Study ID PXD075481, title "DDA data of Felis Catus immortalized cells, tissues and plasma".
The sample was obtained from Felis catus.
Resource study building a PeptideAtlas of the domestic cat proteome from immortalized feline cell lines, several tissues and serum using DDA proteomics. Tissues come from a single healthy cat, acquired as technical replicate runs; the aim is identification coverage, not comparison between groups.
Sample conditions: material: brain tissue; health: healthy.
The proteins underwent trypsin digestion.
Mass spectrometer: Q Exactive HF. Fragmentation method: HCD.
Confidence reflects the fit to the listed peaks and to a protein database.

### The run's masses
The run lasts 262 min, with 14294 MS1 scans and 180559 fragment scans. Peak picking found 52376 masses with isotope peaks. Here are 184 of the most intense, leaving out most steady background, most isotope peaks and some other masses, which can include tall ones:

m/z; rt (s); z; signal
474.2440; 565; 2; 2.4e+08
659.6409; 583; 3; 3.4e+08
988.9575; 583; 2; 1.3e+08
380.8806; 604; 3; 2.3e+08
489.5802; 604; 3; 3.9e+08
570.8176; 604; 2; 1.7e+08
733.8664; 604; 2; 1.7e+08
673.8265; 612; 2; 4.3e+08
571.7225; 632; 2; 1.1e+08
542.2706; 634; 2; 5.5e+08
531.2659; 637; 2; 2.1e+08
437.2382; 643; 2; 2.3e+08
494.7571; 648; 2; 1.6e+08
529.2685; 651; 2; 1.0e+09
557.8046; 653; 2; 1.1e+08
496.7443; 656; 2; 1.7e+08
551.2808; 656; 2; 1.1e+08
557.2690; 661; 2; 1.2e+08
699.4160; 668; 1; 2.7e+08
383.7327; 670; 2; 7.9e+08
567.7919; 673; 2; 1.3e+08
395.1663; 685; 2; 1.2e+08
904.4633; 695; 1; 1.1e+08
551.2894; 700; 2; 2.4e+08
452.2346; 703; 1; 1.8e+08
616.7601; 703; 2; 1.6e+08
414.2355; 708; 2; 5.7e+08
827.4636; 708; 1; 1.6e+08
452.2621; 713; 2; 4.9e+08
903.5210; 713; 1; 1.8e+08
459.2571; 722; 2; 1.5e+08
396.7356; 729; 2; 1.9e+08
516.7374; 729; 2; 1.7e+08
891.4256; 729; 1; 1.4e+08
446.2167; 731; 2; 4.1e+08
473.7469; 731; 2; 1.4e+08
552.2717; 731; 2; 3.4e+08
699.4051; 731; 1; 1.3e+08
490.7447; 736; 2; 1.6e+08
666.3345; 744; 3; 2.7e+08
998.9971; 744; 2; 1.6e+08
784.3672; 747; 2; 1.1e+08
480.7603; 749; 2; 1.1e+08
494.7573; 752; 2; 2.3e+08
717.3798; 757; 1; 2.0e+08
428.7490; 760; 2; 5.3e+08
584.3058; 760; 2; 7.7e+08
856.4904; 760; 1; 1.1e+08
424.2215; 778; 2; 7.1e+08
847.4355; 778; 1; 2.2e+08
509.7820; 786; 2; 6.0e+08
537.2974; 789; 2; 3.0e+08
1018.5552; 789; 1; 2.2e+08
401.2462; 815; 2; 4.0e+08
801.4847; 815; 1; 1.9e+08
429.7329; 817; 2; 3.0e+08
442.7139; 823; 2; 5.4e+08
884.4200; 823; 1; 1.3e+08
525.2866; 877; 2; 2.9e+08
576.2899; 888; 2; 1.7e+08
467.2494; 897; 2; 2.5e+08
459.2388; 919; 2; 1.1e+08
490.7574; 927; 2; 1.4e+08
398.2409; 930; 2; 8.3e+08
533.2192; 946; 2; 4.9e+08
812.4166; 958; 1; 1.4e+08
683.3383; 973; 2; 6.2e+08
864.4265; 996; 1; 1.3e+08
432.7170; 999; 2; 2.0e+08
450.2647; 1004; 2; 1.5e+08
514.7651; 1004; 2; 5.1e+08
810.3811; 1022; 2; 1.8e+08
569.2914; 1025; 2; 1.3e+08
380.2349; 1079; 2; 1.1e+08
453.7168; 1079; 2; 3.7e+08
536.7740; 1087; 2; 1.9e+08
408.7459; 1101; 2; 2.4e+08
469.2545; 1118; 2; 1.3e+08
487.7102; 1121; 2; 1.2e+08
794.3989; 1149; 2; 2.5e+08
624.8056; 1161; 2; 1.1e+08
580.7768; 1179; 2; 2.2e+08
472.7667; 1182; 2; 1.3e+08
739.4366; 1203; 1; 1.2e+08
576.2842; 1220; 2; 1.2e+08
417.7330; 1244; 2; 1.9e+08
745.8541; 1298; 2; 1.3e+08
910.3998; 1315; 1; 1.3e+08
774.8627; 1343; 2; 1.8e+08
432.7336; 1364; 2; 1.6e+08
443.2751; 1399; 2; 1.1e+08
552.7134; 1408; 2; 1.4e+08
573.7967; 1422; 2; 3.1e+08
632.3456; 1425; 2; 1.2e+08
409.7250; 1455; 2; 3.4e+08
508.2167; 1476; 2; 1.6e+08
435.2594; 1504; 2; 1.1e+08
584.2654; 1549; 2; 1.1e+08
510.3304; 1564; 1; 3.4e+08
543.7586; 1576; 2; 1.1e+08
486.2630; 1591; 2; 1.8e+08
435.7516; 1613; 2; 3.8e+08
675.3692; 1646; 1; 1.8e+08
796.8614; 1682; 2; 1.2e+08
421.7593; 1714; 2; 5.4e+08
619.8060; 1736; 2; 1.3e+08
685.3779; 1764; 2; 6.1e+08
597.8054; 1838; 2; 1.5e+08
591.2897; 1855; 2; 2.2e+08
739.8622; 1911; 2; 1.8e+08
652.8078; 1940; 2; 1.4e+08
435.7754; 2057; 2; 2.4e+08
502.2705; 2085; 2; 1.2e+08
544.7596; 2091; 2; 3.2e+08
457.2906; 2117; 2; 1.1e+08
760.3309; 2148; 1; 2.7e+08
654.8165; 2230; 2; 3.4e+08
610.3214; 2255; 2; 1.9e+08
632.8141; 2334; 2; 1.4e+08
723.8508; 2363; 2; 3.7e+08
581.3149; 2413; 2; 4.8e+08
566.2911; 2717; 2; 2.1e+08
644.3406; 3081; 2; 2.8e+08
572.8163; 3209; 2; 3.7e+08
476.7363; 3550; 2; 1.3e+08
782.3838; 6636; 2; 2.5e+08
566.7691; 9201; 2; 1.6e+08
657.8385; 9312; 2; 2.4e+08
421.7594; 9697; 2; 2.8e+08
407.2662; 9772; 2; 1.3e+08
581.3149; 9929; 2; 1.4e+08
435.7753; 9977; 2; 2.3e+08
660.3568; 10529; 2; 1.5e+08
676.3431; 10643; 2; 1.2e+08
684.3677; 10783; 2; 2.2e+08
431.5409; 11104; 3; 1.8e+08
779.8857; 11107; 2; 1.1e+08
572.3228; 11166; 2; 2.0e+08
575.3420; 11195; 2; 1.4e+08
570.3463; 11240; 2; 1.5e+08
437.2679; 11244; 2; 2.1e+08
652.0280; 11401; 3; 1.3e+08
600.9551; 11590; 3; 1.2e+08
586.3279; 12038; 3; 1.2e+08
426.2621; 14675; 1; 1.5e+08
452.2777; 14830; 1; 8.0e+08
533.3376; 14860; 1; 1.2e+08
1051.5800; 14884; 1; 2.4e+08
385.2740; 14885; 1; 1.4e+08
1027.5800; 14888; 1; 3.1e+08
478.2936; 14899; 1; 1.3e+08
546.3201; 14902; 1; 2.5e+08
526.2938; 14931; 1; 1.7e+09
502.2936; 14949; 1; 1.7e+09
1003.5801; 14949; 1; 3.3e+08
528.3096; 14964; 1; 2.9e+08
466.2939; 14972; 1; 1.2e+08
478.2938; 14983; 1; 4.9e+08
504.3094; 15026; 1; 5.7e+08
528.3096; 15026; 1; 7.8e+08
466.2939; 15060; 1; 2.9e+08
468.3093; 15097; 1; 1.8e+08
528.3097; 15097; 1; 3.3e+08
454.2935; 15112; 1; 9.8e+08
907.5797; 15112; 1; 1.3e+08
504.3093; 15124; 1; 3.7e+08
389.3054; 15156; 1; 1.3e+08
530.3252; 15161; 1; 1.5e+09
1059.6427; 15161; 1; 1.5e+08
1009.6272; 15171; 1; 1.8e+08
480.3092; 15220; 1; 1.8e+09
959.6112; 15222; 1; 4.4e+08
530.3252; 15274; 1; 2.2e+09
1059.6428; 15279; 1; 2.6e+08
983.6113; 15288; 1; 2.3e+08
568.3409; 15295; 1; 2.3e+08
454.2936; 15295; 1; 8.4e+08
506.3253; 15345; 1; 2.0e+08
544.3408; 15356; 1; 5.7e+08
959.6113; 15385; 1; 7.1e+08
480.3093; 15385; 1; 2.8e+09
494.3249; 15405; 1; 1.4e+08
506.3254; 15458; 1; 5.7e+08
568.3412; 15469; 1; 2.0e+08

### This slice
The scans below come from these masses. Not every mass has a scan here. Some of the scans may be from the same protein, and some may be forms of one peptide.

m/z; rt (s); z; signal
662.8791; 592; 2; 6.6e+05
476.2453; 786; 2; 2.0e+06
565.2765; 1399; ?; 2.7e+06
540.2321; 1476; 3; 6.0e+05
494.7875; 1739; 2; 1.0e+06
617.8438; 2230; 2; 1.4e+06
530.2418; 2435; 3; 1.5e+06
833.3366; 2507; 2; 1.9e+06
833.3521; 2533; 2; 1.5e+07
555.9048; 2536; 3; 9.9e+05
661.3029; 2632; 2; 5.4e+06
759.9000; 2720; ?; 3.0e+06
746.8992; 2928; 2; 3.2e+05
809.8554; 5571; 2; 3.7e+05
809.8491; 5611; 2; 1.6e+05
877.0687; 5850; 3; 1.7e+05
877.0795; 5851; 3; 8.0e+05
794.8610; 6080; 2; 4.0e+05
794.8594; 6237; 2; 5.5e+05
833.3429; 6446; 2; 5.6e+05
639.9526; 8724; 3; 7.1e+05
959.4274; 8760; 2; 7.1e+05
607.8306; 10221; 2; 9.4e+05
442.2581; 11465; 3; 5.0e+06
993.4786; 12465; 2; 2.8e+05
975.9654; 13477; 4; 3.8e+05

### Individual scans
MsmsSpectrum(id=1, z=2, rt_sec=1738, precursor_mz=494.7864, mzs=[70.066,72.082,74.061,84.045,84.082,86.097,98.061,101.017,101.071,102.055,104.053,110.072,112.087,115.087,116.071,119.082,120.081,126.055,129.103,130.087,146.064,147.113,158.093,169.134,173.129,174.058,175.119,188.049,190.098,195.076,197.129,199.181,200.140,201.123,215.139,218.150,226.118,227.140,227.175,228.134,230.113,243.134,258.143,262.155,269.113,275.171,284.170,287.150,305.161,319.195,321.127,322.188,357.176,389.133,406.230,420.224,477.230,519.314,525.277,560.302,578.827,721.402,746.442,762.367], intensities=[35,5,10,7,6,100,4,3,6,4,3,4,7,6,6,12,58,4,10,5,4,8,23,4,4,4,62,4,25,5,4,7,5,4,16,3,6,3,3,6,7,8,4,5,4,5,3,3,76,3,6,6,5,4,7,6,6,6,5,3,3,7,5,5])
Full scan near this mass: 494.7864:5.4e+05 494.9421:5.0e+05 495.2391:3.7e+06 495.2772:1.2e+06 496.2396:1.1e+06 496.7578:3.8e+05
Peak labels:
74.061 imm(T)
84.045 imm(E-H2O)
84.082 imm(K-NH3)
86.097 imm(L/I)
102.055 imm(E)
129.103 y1-H2O+
130.087 y1-NH3+
147.113 y1+
200.140 y2-H2O+
201.123 y2-NH3+
215.139 a2+
218.150 y2+
243.134 b2+
319.195 y3+
357.176 b3+
406.230 y4+
519.314 y5+
746.442 y7+
Assignment: LENIISTAK (prob. 99%)
From: Vacuolar protein sorting 13 homolog A (VPS13A, A0ABI7YWS2)

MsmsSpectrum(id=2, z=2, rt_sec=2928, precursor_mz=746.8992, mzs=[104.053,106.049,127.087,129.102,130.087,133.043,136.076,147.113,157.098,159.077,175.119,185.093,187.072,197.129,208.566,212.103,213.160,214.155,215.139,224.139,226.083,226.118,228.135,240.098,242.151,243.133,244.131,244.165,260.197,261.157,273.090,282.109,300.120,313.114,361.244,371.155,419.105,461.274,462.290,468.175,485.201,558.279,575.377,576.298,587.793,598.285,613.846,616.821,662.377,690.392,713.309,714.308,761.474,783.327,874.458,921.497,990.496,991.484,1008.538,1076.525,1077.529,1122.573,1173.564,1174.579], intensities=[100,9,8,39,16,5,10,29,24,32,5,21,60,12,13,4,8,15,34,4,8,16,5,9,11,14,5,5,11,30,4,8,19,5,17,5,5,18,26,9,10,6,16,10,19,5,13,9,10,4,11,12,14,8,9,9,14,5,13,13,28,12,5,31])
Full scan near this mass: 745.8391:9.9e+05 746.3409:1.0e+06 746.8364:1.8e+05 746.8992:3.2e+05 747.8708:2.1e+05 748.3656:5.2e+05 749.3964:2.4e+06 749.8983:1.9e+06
Peak labels:
129.102 y1-H2O+
130.087 y1-NH3+
133.043 imm(C(cam))
147.113 y1+
215.139 a2+
243.133 b2+
260.197 y2+
361.244 y3+
462.290 y4+
575.377 y5+
616.821 y11-H2O++
761.474 y7+
921.497 y8+
1008.538 y9+
1122.573 y10+
Assignment: LEQNSC(+57.02)SVITTLK (prob. 90%)
From: FYVE-type domain-containing protein (WDFY1, A0ABI7ZIZ5)

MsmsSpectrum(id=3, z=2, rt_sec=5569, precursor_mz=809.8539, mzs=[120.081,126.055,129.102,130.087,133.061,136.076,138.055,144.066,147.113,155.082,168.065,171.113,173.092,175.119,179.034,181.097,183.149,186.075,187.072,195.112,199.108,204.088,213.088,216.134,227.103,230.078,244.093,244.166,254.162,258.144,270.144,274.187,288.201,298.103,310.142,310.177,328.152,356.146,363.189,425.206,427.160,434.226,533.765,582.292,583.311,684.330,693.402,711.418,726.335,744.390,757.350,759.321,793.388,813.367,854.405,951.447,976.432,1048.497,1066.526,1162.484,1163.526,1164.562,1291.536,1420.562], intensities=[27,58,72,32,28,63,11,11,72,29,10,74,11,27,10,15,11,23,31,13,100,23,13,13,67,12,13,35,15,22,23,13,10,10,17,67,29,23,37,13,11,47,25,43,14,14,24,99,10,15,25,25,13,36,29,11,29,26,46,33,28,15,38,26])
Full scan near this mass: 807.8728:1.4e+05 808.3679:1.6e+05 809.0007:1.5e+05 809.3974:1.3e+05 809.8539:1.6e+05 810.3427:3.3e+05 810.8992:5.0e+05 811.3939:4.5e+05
Peak labels:
129.102 y1-H2O+
130.087 y1-NH3+
136.076 imm(Y)
147.113 y1+
171.113 a2+
181.097 b2-H2O+
199.108 b2+
258.144 y2-H2O+
310.142 b3-H2O+
328.152 b3+
356.146 int PEE
363.189 y3+
434.226 y4+
726.335 y6+
759.321 y13++
813.367 y7+
976.432 y8+
1162.484 y10+
1291.536 y11+
1420.562 y12+
Assignment: TPEEGEYSYEASEK (prob. 99%)
From: Microtubule associated protein 1B (MAP1B, A0ABI7Y8G7)

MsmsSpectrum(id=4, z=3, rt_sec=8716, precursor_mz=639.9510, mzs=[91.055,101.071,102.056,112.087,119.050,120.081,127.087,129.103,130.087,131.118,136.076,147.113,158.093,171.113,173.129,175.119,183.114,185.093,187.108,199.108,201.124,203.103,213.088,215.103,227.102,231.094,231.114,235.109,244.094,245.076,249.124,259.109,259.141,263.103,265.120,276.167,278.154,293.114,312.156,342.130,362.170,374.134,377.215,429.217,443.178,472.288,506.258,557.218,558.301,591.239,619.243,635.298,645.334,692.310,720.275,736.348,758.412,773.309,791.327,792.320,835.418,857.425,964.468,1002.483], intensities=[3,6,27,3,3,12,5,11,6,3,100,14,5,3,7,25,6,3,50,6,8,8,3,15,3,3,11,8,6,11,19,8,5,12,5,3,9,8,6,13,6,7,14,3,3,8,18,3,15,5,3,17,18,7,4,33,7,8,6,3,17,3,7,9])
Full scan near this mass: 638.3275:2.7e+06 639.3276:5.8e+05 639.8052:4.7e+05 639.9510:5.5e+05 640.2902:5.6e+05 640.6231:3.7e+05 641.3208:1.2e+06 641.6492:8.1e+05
Peak labels:
102.056 imm(E)
112.087 imm(R-NH3)
136.076 imm(Y)
158.093 y1-NH3+
171.113 a2+
173.129 int VT-CO
175.119 y1+
183.114 int VT-H2O
185.093 int TT-H2O
199.108 b2+
201.124 int VT
203.103 int TT
227.102 int PE
235.109 int YA
245.076 int ED
259.141 y2-NH3+
265.120 int YE-CO
276.167 y2+
293.114 int YE
342.130 int PED
377.215 y3+
443.178 b4+
506.258 y4+
557.218 b6+
635.298 y5+
736.348 y6+
773.309 b8-H2O+
791.327 b8+
835.418 y7+
964.468 y8+
Assignment: TPEDGGYAYEVTEETTR (prob. 99%)
From: Microtubule associated protein 1B (MAP1B, A0ABI7Y8G7)

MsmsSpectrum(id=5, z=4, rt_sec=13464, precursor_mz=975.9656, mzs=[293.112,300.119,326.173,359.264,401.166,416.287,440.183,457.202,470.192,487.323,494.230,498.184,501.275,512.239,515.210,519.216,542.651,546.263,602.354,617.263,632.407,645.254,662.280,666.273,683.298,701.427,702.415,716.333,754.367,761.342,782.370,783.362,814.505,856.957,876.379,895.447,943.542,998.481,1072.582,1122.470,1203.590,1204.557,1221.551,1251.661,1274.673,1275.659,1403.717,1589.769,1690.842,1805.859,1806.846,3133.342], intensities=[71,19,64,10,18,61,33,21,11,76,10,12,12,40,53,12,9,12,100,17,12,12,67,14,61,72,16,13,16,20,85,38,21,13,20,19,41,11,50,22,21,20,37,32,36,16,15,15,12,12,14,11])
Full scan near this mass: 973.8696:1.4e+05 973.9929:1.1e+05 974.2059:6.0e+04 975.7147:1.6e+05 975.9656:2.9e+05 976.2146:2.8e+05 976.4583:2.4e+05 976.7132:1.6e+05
Peak labels:
293.112 b2+
300.119 int PSD
326.173 int PLD
359.264 y3+
401.166 int PSDT
416.287 y4+
440.183 b3+
487.323 y5+
512.239 int PLDGE
515.210 int PSDTN
519.216 b4-H2O+
602.354 y6+
662.280 int PSDTNF
701.427 y7+
814.505 y8+
943.542 y9+
1072.582 y10+
1122.470 b10+
1221.551 b11+
1274.673 y12+
1403.717 y13+
1589.769 y14+
1690.842 y15+
1805.859 y16+
Assignment: EYFPLDGEGNVIPSDTNFVDTWEAMEELVDAGLVK as its M+1 isotope (prob. 85%); else EYFPLDGEGNVIPSDTN(+0.98)FVDTWEAMEELVDAGLVK (prob. 15%)
A deamidated peptide is hard to tell from a heavier isotope of the unmodified one.
From: NADP-dependent oxidoreductase domain-containing protein (AKR1B1, A0ABI7WVV4)

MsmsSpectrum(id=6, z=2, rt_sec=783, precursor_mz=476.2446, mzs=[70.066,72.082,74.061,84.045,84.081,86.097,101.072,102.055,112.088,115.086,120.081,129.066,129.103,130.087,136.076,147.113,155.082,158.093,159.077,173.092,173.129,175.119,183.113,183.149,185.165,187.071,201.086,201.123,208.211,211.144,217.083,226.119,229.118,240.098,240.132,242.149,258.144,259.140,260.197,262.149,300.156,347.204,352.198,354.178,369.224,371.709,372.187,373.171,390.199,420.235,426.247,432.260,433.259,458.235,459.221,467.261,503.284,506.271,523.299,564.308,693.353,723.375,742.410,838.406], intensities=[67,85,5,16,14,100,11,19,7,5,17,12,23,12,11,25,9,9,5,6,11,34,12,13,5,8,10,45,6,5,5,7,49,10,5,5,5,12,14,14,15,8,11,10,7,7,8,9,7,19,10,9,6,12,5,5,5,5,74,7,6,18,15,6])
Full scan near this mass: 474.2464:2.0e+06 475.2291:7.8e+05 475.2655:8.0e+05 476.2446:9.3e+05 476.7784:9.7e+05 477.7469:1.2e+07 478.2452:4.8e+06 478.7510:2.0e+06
Peak labels:
70.066 imm(P)
84.045 imm(E-H2O)
86.097 imm(L/I)
102.055 imm(E)
112.088 imm(R-NH3)
155.082 int PG
158.093 y1-NH3+
159.077 int DA-CO
173.092 int AE-CO
175.119 y1+
187.071 int DA
201.086 int AE
201.123 a2+
229.118 b2+
300.156 b3+
352.198 y3-NH3+
369.224 y3+
426.247 y4+
506.271 y5-NH3+
523.299 y5+
723.375 y7+
838.406 y8+
Assignment: LDAEPGPPR (prob. 99%)
From: Phenylalanine--tRNA ligase alpha subunit (FARSA, A0ABI8ARW3)

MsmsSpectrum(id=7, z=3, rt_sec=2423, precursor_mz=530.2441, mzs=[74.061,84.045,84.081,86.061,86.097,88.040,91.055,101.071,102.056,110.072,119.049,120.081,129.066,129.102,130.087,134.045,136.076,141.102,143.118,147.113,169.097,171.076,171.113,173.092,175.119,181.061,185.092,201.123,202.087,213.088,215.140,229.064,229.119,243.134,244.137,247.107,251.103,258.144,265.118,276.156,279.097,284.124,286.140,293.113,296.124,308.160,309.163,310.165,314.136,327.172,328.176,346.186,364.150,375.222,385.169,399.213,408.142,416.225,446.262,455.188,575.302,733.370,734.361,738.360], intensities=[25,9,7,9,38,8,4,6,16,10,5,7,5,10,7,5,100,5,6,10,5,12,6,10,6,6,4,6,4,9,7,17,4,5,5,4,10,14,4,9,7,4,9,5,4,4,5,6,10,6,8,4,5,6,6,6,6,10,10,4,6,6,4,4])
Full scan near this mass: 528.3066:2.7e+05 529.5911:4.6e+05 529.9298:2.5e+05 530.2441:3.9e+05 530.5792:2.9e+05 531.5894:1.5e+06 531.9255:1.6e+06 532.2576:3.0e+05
Peak labels:
74.061 y1++
84.045 imm(E-H2O)
84.081 imm(K-NH3)
88.040 imm(D)
102.056 imm(E)
129.102 y1-H2O+
130.087 y1-NH3+
136.076 imm(Y)
141.102 a2+
147.113 y1+
169.097 b2+
258.144 y2-H2O+
276.156 y2+
284.124 b3+
296.124 int PDT-H2O
314.136 int PDT
364.150 int YEA
375.222 y3+
385.169 b4+
408.142 int DYE
446.262 y4+
575.302 y5+
738.360 y6+
Assignment: APDTSTYDYEAVEK (prob. 99%)
From: Microtubule associated protein 1B (MAP1B, A0ABI7Y8G7)

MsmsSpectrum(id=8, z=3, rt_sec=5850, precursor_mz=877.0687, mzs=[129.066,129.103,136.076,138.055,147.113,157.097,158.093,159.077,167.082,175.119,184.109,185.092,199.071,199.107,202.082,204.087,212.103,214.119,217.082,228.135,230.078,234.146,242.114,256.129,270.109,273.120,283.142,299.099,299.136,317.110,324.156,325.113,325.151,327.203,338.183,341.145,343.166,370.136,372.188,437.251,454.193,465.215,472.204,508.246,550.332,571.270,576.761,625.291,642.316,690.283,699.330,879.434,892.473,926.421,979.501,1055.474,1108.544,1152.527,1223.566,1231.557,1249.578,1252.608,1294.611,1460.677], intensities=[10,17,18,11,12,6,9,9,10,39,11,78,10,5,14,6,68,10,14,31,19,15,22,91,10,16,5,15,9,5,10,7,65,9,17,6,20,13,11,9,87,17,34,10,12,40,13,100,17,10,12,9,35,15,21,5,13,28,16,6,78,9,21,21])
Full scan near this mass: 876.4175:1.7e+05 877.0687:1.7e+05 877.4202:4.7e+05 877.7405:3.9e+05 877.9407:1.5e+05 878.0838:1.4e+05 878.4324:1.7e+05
Peak labels:
129.066 int AG
129.103 y1-H2O+
147.113 y1+
157.097 a2+
159.077 int AS
167.082 b2-H2O+
184.109 int PN-CO
185.092 b2+
199.071 int SE-H2O
202.082 int SN
212.103 int PN
217.082 int SE
228.135 a3+
234.146 y2+
256.129 b3+
273.120 int SNA
283.142 int NAP
324.156 int PPE
325.151 b4-H2O+
327.203 int VAGV
343.166 b4+
372.188 int VSNA
454.193 b5-H2O+
465.215 y4+
472.204 b5+
571.270 b6+
576.761 y11++
625.291 y12++
642.316 b7+
699.330 b8+
926.421 y9+
1055.474 y10+
1152.527 y11+
1231.557 y12-H2O+
1249.578 y12+
1460.677 y14+
Assignment: (+42.01)-AAASEVAGVVSNAPNPPESSSSLC(+57.02)ASK (prob. 90%)
From: Ring finger protein 214 (RNF214, A0ABI8ADV2)

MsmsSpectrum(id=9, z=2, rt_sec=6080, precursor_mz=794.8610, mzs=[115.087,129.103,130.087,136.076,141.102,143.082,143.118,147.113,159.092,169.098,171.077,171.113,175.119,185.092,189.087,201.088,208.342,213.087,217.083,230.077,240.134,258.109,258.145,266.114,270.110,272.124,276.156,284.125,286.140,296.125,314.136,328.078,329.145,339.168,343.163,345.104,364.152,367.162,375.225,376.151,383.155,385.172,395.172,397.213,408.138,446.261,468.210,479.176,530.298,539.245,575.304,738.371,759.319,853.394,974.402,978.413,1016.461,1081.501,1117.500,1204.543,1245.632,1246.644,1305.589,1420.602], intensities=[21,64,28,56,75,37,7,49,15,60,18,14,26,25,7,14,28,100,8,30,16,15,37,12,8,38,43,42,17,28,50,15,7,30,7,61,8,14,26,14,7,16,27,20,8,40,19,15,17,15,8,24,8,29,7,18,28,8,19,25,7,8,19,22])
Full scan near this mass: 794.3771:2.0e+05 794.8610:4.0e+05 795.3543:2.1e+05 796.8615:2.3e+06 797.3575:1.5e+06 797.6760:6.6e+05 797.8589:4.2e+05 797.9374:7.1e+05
The same neutral mass as scan 7, at another charge, but 61 min later. The peaks in common include scan 7's b3+, b4+, y1+, y2+, y3+, y4+, y5+ and y6+.
Peak labels:
129.103 y1-H2O+
130.087 y1-NH3+
136.076 imm(Y)
141.102 a2+
143.118 int AV-CO
147.113 y1+
169.098 b2+
171.077 int TS-H2O
171.113 int AV
185.092 int PD-CO
189.087 int TS
201.088 int EA
213.087 int PD
217.083 int DT
258.145 y2-H2O+
266.114 b3-H2O+
276.156 y2+
284.125 b3+
296.125 int PDT-H2O
314.136 int PDT
364.152 int YEA
367.162 b4-H2O+
375.225 y3+
385.172 b4+
408.138 int DYE
446.261 y4+
479.176 int DYEA
575.304 y5+
738.371 y6+
853.394 y7+
1016.461 y8+
1117.500 y9+
1204.543 y10+
1305.589 y11+
1420.602 y12+
Assignment: APDTSTYDYEAVEK (prob. 99%)
From: Microtubule associated protein 1B (MAP1B, A0ABI7Y8G7)

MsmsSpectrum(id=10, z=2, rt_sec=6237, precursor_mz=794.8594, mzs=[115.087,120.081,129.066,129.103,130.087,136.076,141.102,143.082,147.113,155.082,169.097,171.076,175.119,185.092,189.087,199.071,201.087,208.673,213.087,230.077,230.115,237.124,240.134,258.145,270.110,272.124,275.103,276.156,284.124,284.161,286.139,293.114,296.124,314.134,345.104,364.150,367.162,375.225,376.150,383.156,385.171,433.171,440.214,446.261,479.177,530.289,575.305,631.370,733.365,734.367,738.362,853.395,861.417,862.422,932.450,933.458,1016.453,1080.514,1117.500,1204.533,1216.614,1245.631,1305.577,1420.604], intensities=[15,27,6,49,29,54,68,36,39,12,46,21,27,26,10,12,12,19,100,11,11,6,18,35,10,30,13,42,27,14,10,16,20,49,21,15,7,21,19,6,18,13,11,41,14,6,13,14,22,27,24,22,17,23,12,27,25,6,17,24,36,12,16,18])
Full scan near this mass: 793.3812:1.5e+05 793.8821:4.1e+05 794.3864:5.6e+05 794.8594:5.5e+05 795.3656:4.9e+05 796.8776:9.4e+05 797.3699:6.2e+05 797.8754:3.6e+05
The same precursor as scan 9, but 3 min later. The peaks in common include that scan's y5+, y6+, y7+, y8+, y9+, y10+, y11+ and y12+.
Peak labels:
129.103 y1-H2O+
130.087 y1-NH3+
136.076 imm(Y)
141.102 a2+
147.113 y1+
169.097 b2+
258.145 y2-H2O+
276.156 y2+
284.124 b3+
296.124 int PDT-H2O
314.134 int PDT
364.150 int YEA
367.162 b4-H2O+
375.225 y3+
385.171 b4+
446.261 y4+
479.177 int DYEA
575.305 y5+
738.362 y6+
853.395 y7+
1016.453 y8+
1117.500 y9+
1204.533 y10+
1305.577 y11+
1420.604 y12+
Assignment: APDTSTYDYEAVEK (prob. 99%)
From: Microtubule associated protein 1B (MAP1B, A0ABI7Y8G7)

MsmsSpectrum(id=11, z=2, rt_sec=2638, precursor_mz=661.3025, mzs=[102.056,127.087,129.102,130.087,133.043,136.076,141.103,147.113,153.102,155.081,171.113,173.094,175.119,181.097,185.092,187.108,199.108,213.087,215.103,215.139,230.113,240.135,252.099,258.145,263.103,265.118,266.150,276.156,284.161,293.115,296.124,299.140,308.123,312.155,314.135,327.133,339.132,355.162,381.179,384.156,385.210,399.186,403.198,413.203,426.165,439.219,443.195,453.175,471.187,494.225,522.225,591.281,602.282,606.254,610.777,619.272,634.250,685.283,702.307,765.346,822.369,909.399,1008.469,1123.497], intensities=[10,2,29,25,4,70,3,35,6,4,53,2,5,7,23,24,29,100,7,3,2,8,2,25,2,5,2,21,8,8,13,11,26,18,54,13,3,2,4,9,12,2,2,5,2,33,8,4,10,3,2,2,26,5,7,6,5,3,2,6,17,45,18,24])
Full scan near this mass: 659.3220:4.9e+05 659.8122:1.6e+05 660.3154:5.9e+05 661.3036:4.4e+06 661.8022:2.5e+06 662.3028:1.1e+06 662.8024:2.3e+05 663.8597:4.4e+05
Peak labels:
102.056 imm(E)
129.102 y1-H2O+
130.087 y1-NH3+
136.076 imm(Y)
147.113 y1+
171.113 a2+
181.097 b2-H2O+
185.092 int PD-CO
187.108 int VS
199.108 b2+
213.087 int PD
215.103 int DV
258.145 y2-H2O+
265.118 int YE-CO
276.156 y2+
293.115 int YE
296.124 b3-H2O+
299.140 int YY-CO
308.123 int SGY
312.155 int PDV
314.135 b3+
327.133 int YY
384.156 int GYY
385.210 a4+
399.186 int PDVS
413.203 b4+
439.219 y3+
471.187 int SGYY
602.282 y4+
610.777 y10++
619.272 int PDVSGY
702.307 b7-H2O+
765.346 y5+
822.369 y6+
909.399 y7+
1008.469 y8+
1123.497 y9+
Assignment: TPDVSGYYYEK (prob. 99%)
From: Microtubule associated protein 1B (MAP1B, A0ABI7Y8G7)

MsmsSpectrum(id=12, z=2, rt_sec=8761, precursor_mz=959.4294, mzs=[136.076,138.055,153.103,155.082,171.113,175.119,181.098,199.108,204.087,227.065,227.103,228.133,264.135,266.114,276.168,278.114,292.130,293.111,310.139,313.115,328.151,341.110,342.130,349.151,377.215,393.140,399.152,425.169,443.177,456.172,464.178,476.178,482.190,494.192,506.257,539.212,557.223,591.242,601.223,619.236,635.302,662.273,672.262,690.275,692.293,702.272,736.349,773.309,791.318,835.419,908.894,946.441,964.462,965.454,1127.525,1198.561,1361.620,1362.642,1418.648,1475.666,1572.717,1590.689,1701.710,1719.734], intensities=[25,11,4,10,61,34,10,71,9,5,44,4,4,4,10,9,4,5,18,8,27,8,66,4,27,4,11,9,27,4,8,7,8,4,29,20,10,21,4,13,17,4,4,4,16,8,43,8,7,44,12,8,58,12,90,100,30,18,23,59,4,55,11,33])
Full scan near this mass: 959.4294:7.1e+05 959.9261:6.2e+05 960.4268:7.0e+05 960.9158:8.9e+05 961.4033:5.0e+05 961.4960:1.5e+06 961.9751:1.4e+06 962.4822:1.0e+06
The same neutral mass as scan 4, in a different charge state. Shared peaks include that scan's y1+, y2+, y3+, y4+, y5+, y6+, y7+ and y8+.
Peak labels:
136.076 imm(Y)
171.113 a2+
175.119 y1+
181.098 b2-H2O+
199.108 b2+
227.103 int PE
276.168 y2+
278.114 int GGY
292.130 int GYA
310.139 b3-H2O+
328.151 b3+
342.130 int PED
349.151 int GGYA
377.215 y3+
393.140 int DGGY
399.152 int PEDG
425.169 b4-H2O+
443.177 b4+
456.172 int PEDGG
482.190 b5-H2O+
506.257 y4+
539.212 b6-H2O+
557.223 b6+
619.236 int PEDGGY
635.302 y5+
702.272 b7-H2O+
736.349 y6+
773.309 b8-H2O+
791.318 b8+
835.419 y7+
908.894 y16++
946.441 y8-H2O+
964.462 y8+
1127.525 y9+
1198.561 y10+
1361.620 y11+
1418.648 y12+
1475.666 y13+
1590.689 y14+
1701.710 y15-H2O+
1719.734 y15+
Assignment: TPEDGGYAYEVTEETTR (prob. 99%)
From: Microtubule associated protein 1B (MAP1B, A0ABI7Y8G7)

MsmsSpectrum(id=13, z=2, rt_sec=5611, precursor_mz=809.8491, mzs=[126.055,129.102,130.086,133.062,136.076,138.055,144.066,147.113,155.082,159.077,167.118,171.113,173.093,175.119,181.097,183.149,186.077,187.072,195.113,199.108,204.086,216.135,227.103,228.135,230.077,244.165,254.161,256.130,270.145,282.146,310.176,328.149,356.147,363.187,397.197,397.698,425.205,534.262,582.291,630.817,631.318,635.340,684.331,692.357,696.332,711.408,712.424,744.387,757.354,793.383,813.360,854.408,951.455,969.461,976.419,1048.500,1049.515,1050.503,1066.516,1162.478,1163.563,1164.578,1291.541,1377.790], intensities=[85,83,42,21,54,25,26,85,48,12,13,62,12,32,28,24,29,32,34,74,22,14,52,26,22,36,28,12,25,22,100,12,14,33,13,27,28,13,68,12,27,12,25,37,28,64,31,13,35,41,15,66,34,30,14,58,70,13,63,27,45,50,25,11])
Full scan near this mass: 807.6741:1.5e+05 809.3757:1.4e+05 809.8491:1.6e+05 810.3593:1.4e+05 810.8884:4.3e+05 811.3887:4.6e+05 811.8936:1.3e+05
Same precursor as scan 3. The peaks in common include that scan's b2+, b3+, y1+, y3+, y7+, y8+, y10+ and y11+.
Peak labels:
129.102 y1-H2O+
130.086 y1-NH3+
136.076 imm(Y)
147.113 y1+
171.113 a2+
181.097 b2-H2O+
199.108 b2+
328.149 b3+
356.147 int PEE
363.187 y3+
813.360 y7+
976.419 y8+
1162.478 y10+
1291.541 y11+
Assignment: TPEEGEYSYEASEK (prob. 99%)
From: Microtubule associated protein 1B (MAP1B, A0ABI7Y8G7)

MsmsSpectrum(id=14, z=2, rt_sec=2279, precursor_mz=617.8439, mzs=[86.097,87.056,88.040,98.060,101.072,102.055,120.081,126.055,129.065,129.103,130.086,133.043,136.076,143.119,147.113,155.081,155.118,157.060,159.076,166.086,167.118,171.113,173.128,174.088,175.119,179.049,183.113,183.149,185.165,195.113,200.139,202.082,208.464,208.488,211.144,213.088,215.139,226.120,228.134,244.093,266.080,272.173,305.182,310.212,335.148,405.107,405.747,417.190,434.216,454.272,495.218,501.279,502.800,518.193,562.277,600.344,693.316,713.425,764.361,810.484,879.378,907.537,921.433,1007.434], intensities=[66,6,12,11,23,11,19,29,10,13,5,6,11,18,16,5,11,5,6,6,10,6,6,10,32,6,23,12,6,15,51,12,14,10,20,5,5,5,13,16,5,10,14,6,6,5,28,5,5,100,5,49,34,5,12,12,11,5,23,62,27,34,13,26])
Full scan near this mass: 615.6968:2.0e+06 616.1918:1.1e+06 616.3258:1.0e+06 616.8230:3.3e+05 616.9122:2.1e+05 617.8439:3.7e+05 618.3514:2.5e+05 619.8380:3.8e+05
Peak labels:
86.097 imm(L/I)
102.055 a1+
159.076 int SA
167.118 int PP-CO
175.119 y1+
183.149 int PL-CO
195.113 int PP
211.144 int PL
213.088 b2-H2O+
310.212 int PLV
405.747 y8++
454.272 y9++
501.279 y5+
502.800 y10++
600.344 y6+
713.425 y7+
810.484 y8+
907.537 y9+
Assignment: ETPPPLVPSAAR (prob. 99%)
From: Methylosome protein WDR77 (WDR77, A0ABI7YZT5)

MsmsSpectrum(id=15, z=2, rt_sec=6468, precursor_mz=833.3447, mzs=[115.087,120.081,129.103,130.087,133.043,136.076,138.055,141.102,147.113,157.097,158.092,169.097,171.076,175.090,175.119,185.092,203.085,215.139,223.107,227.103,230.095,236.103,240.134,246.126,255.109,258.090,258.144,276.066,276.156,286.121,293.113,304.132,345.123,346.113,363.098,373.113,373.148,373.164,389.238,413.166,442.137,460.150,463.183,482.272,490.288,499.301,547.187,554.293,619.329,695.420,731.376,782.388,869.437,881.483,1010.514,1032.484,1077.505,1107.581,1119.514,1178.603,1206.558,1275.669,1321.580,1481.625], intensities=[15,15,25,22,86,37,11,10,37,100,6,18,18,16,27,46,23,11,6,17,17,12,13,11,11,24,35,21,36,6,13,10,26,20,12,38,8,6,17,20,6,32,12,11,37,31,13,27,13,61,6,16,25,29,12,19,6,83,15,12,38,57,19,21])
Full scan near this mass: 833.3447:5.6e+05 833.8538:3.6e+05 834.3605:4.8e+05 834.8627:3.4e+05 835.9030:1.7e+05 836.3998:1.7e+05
Peak labels:
129.103 y1-H2O+
130.087 y1-NH3+
133.043 imm(C(cam))
136.076 imm(Y)
147.113 y1+
157.097 a2+
185.092 b2+
215.139 int TI
230.095 int PC(+57.02)-CO
258.090 int PC(+57.02)
258.144 y2-H2O+
276.066 int C(+57.02)D
276.156 y2+
293.113 int YE
345.123 b3+
363.098 int C(+57.02)DS
389.238 y3+
442.137 b4-H2O+
460.150 b4+
490.288 y4+
547.187 b5+
619.329 y5+
782.388 y6+
869.437 y7+
1032.484 y8+
1119.514 y9+
1206.558 y10+
1321.580 y11+
1481.625 y12+
Assignment: SPC(+57.02)DSSYSYETIEK (prob. 99%)
From: Microtubule associated protein 1B (MAP1B, A0ABI7Y8G7)
Further peaks fit a co-eluting peptide: MATSPAPEGEPVPQVR, charge 2, m/z 833.43; its peaks: y1+ 175.119, b2+ 203.085, b3+ 304.132, y4+ 499.301, y6+ 695.420, y8+ 881.483, y10+ 1107.581, y12+ 1275.669

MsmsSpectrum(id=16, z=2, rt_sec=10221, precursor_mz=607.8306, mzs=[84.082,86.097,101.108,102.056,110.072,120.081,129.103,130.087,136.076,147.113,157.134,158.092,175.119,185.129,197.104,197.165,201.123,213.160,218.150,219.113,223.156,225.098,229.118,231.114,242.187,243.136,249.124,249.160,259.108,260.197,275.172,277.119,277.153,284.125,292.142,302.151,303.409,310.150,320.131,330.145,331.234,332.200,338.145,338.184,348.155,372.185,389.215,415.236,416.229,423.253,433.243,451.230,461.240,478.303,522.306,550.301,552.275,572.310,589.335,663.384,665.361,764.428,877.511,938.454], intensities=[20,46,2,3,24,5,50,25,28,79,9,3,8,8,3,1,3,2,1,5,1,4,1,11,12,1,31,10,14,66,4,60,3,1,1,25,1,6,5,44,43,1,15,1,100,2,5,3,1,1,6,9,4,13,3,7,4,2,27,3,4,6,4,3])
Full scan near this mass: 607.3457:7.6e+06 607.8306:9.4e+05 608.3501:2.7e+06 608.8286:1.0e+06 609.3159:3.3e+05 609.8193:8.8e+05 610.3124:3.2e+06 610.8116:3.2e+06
Peak labels:
84.082 imm(K-NH3)
86.097 imm(L/I)
101.108 imm(K)
110.072 imm(H)
129.103 y1-H2O+
130.087 y1-NH3+
136.076 imm(Y)
147.113 y1+
201.123 y2-NH3+
218.150 y2+
275.172 y3+
310.150 a3+
320.131 b3-H2O+
332.200 b6++
338.145 b3+
338.184 int SHL
372.185 y4-NH3+
389.215 y4+
451.230 b4+
522.306 a5+
550.301 b5+
552.275 y5+
663.384 b6+
665.361 y6+
764.428 y7+
877.511 y8+
Assignment: (+42.01)-ASHLVLYNGAK (prob. 99%)
From: NADP-dependent oxidoreductase domain-containing protein (AKR1B1, A0ABI7WVV4)

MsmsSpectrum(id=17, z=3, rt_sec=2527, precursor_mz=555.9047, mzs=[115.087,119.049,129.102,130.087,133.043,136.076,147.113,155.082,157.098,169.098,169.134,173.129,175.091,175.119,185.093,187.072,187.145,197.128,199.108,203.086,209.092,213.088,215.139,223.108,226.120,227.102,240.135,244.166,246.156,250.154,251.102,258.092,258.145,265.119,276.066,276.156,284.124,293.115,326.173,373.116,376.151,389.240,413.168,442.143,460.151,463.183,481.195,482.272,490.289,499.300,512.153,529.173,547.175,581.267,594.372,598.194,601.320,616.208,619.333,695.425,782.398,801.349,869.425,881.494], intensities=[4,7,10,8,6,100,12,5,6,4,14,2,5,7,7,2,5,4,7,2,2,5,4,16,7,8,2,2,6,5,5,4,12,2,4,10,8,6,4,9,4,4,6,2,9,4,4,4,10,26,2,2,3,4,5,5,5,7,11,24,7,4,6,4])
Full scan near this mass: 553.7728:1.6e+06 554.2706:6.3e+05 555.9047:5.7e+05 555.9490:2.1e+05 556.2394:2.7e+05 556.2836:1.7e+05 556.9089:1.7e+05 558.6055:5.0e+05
Same neutral mass as scan 15, in a different charge state, but 66 min earlier. Shared peaks include scan 15's b4+, y1+, y2+, y3+, y4+, y5+, y6+ and y7+.
Peak labels:
129.102 y1-H2O+
130.087 y1-NH3+
133.043 imm(C(cam))
136.076 imm(Y)
147.113 y1+
157.098 a2+
185.093 b2+
187.145 int TI-CO
197.128 int TI-H2O
215.139 int TI
223.108 int SY-CO
251.102 int SY
258.092 int PC(+57.02)
258.145 y2-H2O+
265.119 int YE-CO
276.066 int C(+57.02)D
276.156 y2+
293.115 int YE
373.116 int PC(+57.02)D
389.240 y3+
442.143 b4-H2O+
460.151 b4+
481.195 int SYET
490.289 y4+
529.173 b5-H2O+
601.320 y5-H2O+
616.208 b6-H2O+
619.333 y5+
782.398 y6+
869.425 y7+
Assignment: SPC(+57.02)DSSYSYETIEK (prob. 99%)
From: Microtubule associated protein 1B (MAP1B, A0ABI7Y8G7)

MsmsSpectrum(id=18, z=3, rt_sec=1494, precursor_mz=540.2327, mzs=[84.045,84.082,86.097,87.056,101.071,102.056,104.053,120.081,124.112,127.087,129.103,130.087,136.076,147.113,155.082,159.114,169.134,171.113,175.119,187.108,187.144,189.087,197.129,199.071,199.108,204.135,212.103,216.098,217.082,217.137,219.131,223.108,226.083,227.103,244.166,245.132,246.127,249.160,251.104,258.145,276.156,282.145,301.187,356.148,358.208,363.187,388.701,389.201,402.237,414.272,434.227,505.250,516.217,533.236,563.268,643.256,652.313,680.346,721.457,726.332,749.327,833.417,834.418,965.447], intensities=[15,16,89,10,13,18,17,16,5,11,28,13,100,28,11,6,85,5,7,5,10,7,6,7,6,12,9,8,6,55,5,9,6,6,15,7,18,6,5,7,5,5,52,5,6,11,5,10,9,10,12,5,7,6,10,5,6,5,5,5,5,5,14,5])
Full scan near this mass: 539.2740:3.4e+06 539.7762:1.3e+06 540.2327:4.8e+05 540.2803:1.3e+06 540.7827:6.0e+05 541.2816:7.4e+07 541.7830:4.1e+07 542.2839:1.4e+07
The same neutral mass as scan 13, at another charge, but 69 min earlier. Recurring here: scan 13's b2+, y1+ and y3+.
Peak labels:
84.045 imm(E-H2O)
84.082 imm(K-NH3)
102.056 imm(E)
129.103 y1-H2O+
130.087 y1-NH3+
136.076 imm(Y)
147.113 y1+
171.113 a2+
199.108 b2+
258.145 y2-H2O+
276.156 y2+
356.148 int PEE
363.187 y3+
434.227 y4+
563.268 y5+
643.256 b6+
726.332 y6+
Assignment: TPEEGEYSYEASEK (prob. 99%)
From: Microtubule associated protein 1B (MAP1B, A0ABI7Y8G7)

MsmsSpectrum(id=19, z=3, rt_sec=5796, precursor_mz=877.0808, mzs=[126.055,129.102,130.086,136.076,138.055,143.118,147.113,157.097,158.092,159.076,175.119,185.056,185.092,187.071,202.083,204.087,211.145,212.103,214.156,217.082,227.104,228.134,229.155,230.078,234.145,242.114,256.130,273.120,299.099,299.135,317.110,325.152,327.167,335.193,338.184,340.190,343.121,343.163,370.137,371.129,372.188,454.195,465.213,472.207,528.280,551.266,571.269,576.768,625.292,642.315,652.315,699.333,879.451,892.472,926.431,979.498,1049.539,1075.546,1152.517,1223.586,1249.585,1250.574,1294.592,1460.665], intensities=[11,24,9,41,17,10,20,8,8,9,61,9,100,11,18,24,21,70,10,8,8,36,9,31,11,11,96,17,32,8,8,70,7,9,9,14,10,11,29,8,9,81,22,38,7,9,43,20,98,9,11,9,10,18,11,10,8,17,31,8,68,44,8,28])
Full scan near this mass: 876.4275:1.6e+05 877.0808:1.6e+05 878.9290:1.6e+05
The same precursor as scan 8. Shared peaks include scan 8's y2+, y4+, y9+, y11+, y11++, y12+, y12++ and y14+.
Peak labels:
129.102 y1-H2O+
130.086 y1-NH3+
147.113 y1+
157.097 a2+
159.076 int AS
185.092 b2+
202.083 int SN
212.103 int PN
217.082 int SE
227.104 int PE
228.134 a3+
234.145 y2+
256.130 b3+
273.120 int SNA
325.152 b4-H2O+
343.163 b4+
372.188 int VSNA
454.195 b5-H2O+
465.213 y4+
472.207 b5+
571.269 b6+
576.768 y11++
625.292 y12++
642.315 b7+
699.333 b8+
879.451 b10-H2O+
926.431 y9+
1152.517 y11+
1249.585 y12+
1460.665 y14+
Assignment: (+42.01)-AAASEVAGVVSNAPNPPESSSSLC(+57.02)ASK (prob. 99%)
From: Ring finger protein 214 (RNF214, A0ABI8ADV2)

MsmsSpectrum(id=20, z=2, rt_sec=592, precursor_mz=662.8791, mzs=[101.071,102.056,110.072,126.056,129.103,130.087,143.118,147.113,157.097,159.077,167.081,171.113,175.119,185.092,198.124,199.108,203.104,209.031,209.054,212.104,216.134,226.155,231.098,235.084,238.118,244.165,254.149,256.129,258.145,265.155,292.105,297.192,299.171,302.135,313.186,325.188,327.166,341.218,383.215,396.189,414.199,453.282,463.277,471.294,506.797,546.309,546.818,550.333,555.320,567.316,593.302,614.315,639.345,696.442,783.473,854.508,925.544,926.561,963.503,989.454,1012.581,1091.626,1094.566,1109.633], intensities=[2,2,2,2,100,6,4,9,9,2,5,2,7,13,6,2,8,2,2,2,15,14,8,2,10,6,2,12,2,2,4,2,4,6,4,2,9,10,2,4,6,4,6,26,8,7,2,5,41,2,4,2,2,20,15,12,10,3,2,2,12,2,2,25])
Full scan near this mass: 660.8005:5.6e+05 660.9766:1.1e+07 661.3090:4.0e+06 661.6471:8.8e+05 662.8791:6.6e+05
Peak labels:
129.103 y1-H2O+
130.087 y1-NH3+
143.118 int GL-CO
147.113 y1+
157.097 int PS-CO
159.077 int SA
167.081 int PS-H2O
171.113 int GL
185.092 int PS
198.124 b2-H2O+
199.108 b2-NH3+
212.104 int PGG
216.134 b2+
226.155 int KP
238.118 int PSA-H2O
256.129 int PSA
313.186 b3+
325.188 int PGGL
327.166 int PSAA
414.199 int PSAAS
463.277 y10++
471.294 y5+
506.797 y11++
546.309 y12-H2O++
550.333 int PKPGGL
555.320 y12++
696.442 y7+
783.473 y8+
854.508 y9+
925.544 y10+
1012.581 y11+
1091.626 y12-H2O+
1109.633 y12+
Assignment: SKPSAASPKPGGLK (prob. 99%)
From: Microtubule associated protein 1B (MAP1B, A0ABI7Y8G7)

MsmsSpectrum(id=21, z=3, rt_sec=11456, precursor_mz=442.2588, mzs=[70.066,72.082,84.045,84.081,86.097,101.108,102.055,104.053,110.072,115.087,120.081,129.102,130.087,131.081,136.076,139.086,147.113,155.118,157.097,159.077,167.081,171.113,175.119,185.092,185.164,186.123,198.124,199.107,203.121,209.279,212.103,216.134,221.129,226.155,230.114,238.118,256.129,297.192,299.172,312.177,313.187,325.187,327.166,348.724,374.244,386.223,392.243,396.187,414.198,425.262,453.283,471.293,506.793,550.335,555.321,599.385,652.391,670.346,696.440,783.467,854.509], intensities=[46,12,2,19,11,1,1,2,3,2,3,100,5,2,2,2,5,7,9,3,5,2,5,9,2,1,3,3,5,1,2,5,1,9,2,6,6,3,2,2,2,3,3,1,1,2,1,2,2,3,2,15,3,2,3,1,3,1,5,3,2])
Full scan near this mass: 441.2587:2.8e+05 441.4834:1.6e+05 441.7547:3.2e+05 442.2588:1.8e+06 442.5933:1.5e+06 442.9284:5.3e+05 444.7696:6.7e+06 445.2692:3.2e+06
Same neutral mass as scan 20, in a different charge state, but 181 min later. The peaks in common include that scan's b3+, y1+, y5+, y7+, y8+, y9+, y11++ and y12++.
Peak labels:
70.066 imm(P)
84.081 imm(K-NH3)
86.097 imm(L/I)
101.108 imm(K)
129.102 y1-H2O+
130.087 y1-NH3+
147.113 y1+
157.097 b3++
198.124 b2-H2O+
199.107 b2-NH3+
212.103 int PGG
216.134 b2+
230.114 int SAA
238.118 int PSA-H2O
256.129 int PSA
313.187 b3+
325.187 int PGGL
327.166 int PSAA
348.724 y7++
374.244 y4+
392.243 y8++
414.198 int PSAAS
471.293 y5+
506.793 y11++
550.335 int PKPGGL
555.321 y12++
599.385 y6+
696.440 y7+
783.467 y8+
854.509 y9+
Assignment: SKPSAASPKPGGLK (prob. 99%)
From: Microtubule associated protein 1B (MAP1B, A0ABI7Y8G7)

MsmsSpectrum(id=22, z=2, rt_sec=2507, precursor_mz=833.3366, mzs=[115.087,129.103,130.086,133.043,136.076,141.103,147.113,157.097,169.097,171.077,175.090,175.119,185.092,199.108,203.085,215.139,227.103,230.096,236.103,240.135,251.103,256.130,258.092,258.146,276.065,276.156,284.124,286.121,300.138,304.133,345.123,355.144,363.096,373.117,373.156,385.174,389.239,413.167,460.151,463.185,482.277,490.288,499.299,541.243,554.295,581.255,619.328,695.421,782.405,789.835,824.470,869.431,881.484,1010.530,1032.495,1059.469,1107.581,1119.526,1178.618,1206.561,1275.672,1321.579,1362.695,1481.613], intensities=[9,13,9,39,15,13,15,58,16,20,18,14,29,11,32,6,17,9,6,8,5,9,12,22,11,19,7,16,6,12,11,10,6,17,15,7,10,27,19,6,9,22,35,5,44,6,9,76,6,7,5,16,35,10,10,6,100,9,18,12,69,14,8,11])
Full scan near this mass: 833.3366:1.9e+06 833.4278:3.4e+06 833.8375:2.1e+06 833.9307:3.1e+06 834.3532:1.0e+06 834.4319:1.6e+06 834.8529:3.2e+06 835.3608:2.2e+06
The same precursor as scan 15, but 66 min earlier. Recurring here: scan 15's y5+, y6+, y7+, y8+, y9+, y10+, y11+ and y12+.
Peak labels:
129.103 y1-H2O+
130.086 y1-NH3+
133.043 imm(C(cam))
136.076 imm(Y)
147.113 y1+
157.097 a2+
185.092 b2+
258.146 y2-H2O+
276.156 y2+
345.123 b3+
363.096 int C(+57.02)DS
373.117 int PC(+57.02)D
389.239 y3+
460.151 b4+
490.288 y4+
619.328 y5+
782.405 y6+
789.835 y13++
869.431 y7+
1032.495 y8+
1119.526 y9+
1206.561 y10+
1321.579 y11+
1481.613 y12+
Assignment: SPC(+57.02)DSSYSYETIEK (prob. 90%)
From: Microtubule associated protein 1B (MAP1B, A0ABI7Y8G7)
Further peaks fit a co-eluting peptide: MATSPAPEGEPVPQVR, charge 2, m/z 833.42; its peaks: y1+ 175.119, b2+ 203.085, b3+ 304.133, y4+ 499.299, y6+ 695.421, y7+ 824.470, y8+ 881.484, y9+ 1010.530, y10+ 1107.581, y11+ 1178.618, y12+ 1275.672, y13+ 1362.695

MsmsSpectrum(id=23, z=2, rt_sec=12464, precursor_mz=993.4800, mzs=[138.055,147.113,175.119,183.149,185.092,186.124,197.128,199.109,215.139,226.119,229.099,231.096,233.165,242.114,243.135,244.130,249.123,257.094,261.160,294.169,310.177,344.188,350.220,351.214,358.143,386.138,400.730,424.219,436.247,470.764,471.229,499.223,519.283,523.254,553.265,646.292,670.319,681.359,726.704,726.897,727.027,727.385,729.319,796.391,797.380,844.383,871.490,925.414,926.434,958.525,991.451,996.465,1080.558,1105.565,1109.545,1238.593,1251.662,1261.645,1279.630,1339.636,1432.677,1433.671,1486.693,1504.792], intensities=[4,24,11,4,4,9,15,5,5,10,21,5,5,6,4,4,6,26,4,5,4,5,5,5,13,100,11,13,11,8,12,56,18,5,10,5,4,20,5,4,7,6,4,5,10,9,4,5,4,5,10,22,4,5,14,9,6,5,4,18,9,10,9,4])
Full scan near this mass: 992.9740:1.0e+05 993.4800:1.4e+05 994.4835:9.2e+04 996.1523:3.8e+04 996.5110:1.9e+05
Peak labels:
147.113 y1+
310.177 y2+
424.219 y3+
470.764 b9-H2O++
553.265 y4+
871.490 b8+
958.525 b9+
1432.677 b13+
1433.671 b13+ isotope
Assignment: KAKMAIVESDTEEENYK as its M+1 isotope (prob. 70%); else PGAPSSPRDMIRDEGSSAR (prob. 10%)
More than one peptide fits the precursor and some of the fragments.
From: Vacuolar protein sorting 13 homolog A (VPS13A, A0ABI7YWS2), if the peptide is right

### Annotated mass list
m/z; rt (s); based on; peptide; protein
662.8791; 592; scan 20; SKPSAASPKPGGLK; MAP1B
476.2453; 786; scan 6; LDAEPGPPR; FARSA
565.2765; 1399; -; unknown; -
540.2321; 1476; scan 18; TPEEGEYSYEASEK; MAP1B
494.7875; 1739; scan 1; LENIISTAK; VPS13A
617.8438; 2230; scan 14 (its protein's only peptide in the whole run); ETPPPLVPSAAR; WDR77 (rests on one peptide)
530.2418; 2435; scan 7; APDTSTYDYEAVEK; MAP1B
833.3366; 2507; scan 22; SPC(+57.02)DSSYSYETIEK; MAP1B
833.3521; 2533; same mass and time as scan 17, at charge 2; SPC(+57.02)DSSYSYETIEK; MAP1B
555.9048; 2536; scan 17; SPC(+57.02)DSSYSYETIEK; MAP1B
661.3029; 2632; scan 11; TPDVSGYYYEK; MAP1B
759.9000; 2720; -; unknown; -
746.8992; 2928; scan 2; LEQNSC(+57.02)SVITTLK; WDFY1
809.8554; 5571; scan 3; TPEEGEYSYEASEK; MAP1B
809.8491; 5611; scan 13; TPEEGEYSYEASEK; MAP1B
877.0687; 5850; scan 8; (+42.01)-AAASEVAGVVSNAPNPPESSSSLC(+57.02)ASK; RNF214
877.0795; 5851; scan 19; (+42.01)-AAASEVAGVVSNAPNPPESSSSLC(+57.02)ASK; RNF214
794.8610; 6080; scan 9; APDTSTYDYEAVEK; MAP1B
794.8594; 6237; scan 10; APDTSTYDYEAVEK; MAP1B
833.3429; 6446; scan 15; SPC(+57.02)DSSYSYETIEK; MAP1B
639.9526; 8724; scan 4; TPEDGGYAYEVTEETTR; MAP1B
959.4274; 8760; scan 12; TPEDGGYAYEVTEETTR; MAP1B
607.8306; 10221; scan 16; (+42.01)-ASHLVLYNGAK; AKR1B1
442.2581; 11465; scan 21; SKPSAASPKPGGLK; MAP1B
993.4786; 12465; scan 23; KAKMAIVESDTEEENYK as its M+1 isotope (uncertain); VPS13A, if the peptide is right
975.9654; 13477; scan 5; EYFPLDGEGNVIPSDTNFVDTWEAMEELVDAGLVK as its M+1 isotope; AKR1B1

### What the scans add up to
- Scans 3, 4, 7, 9, 10, 11, 12, 13, 15, 17, 18, 20, 21 and 22: 6 peptides of Microtubule associated protein 1B (MAP1B, A0ABI7Y8G7). These scans cover residues 1900-1910, 1917-1930, 1934-1964, 2037-2050 and 2268-2281 of its 2471 residues.
- Scans 5 and 16: 2 peptides of NADP-dependent oxidoreductase domain-containing protein (AKR1B1, A0ABI7WVV4). These scans cover residues 2-12 and 121-155 of its 316 residues.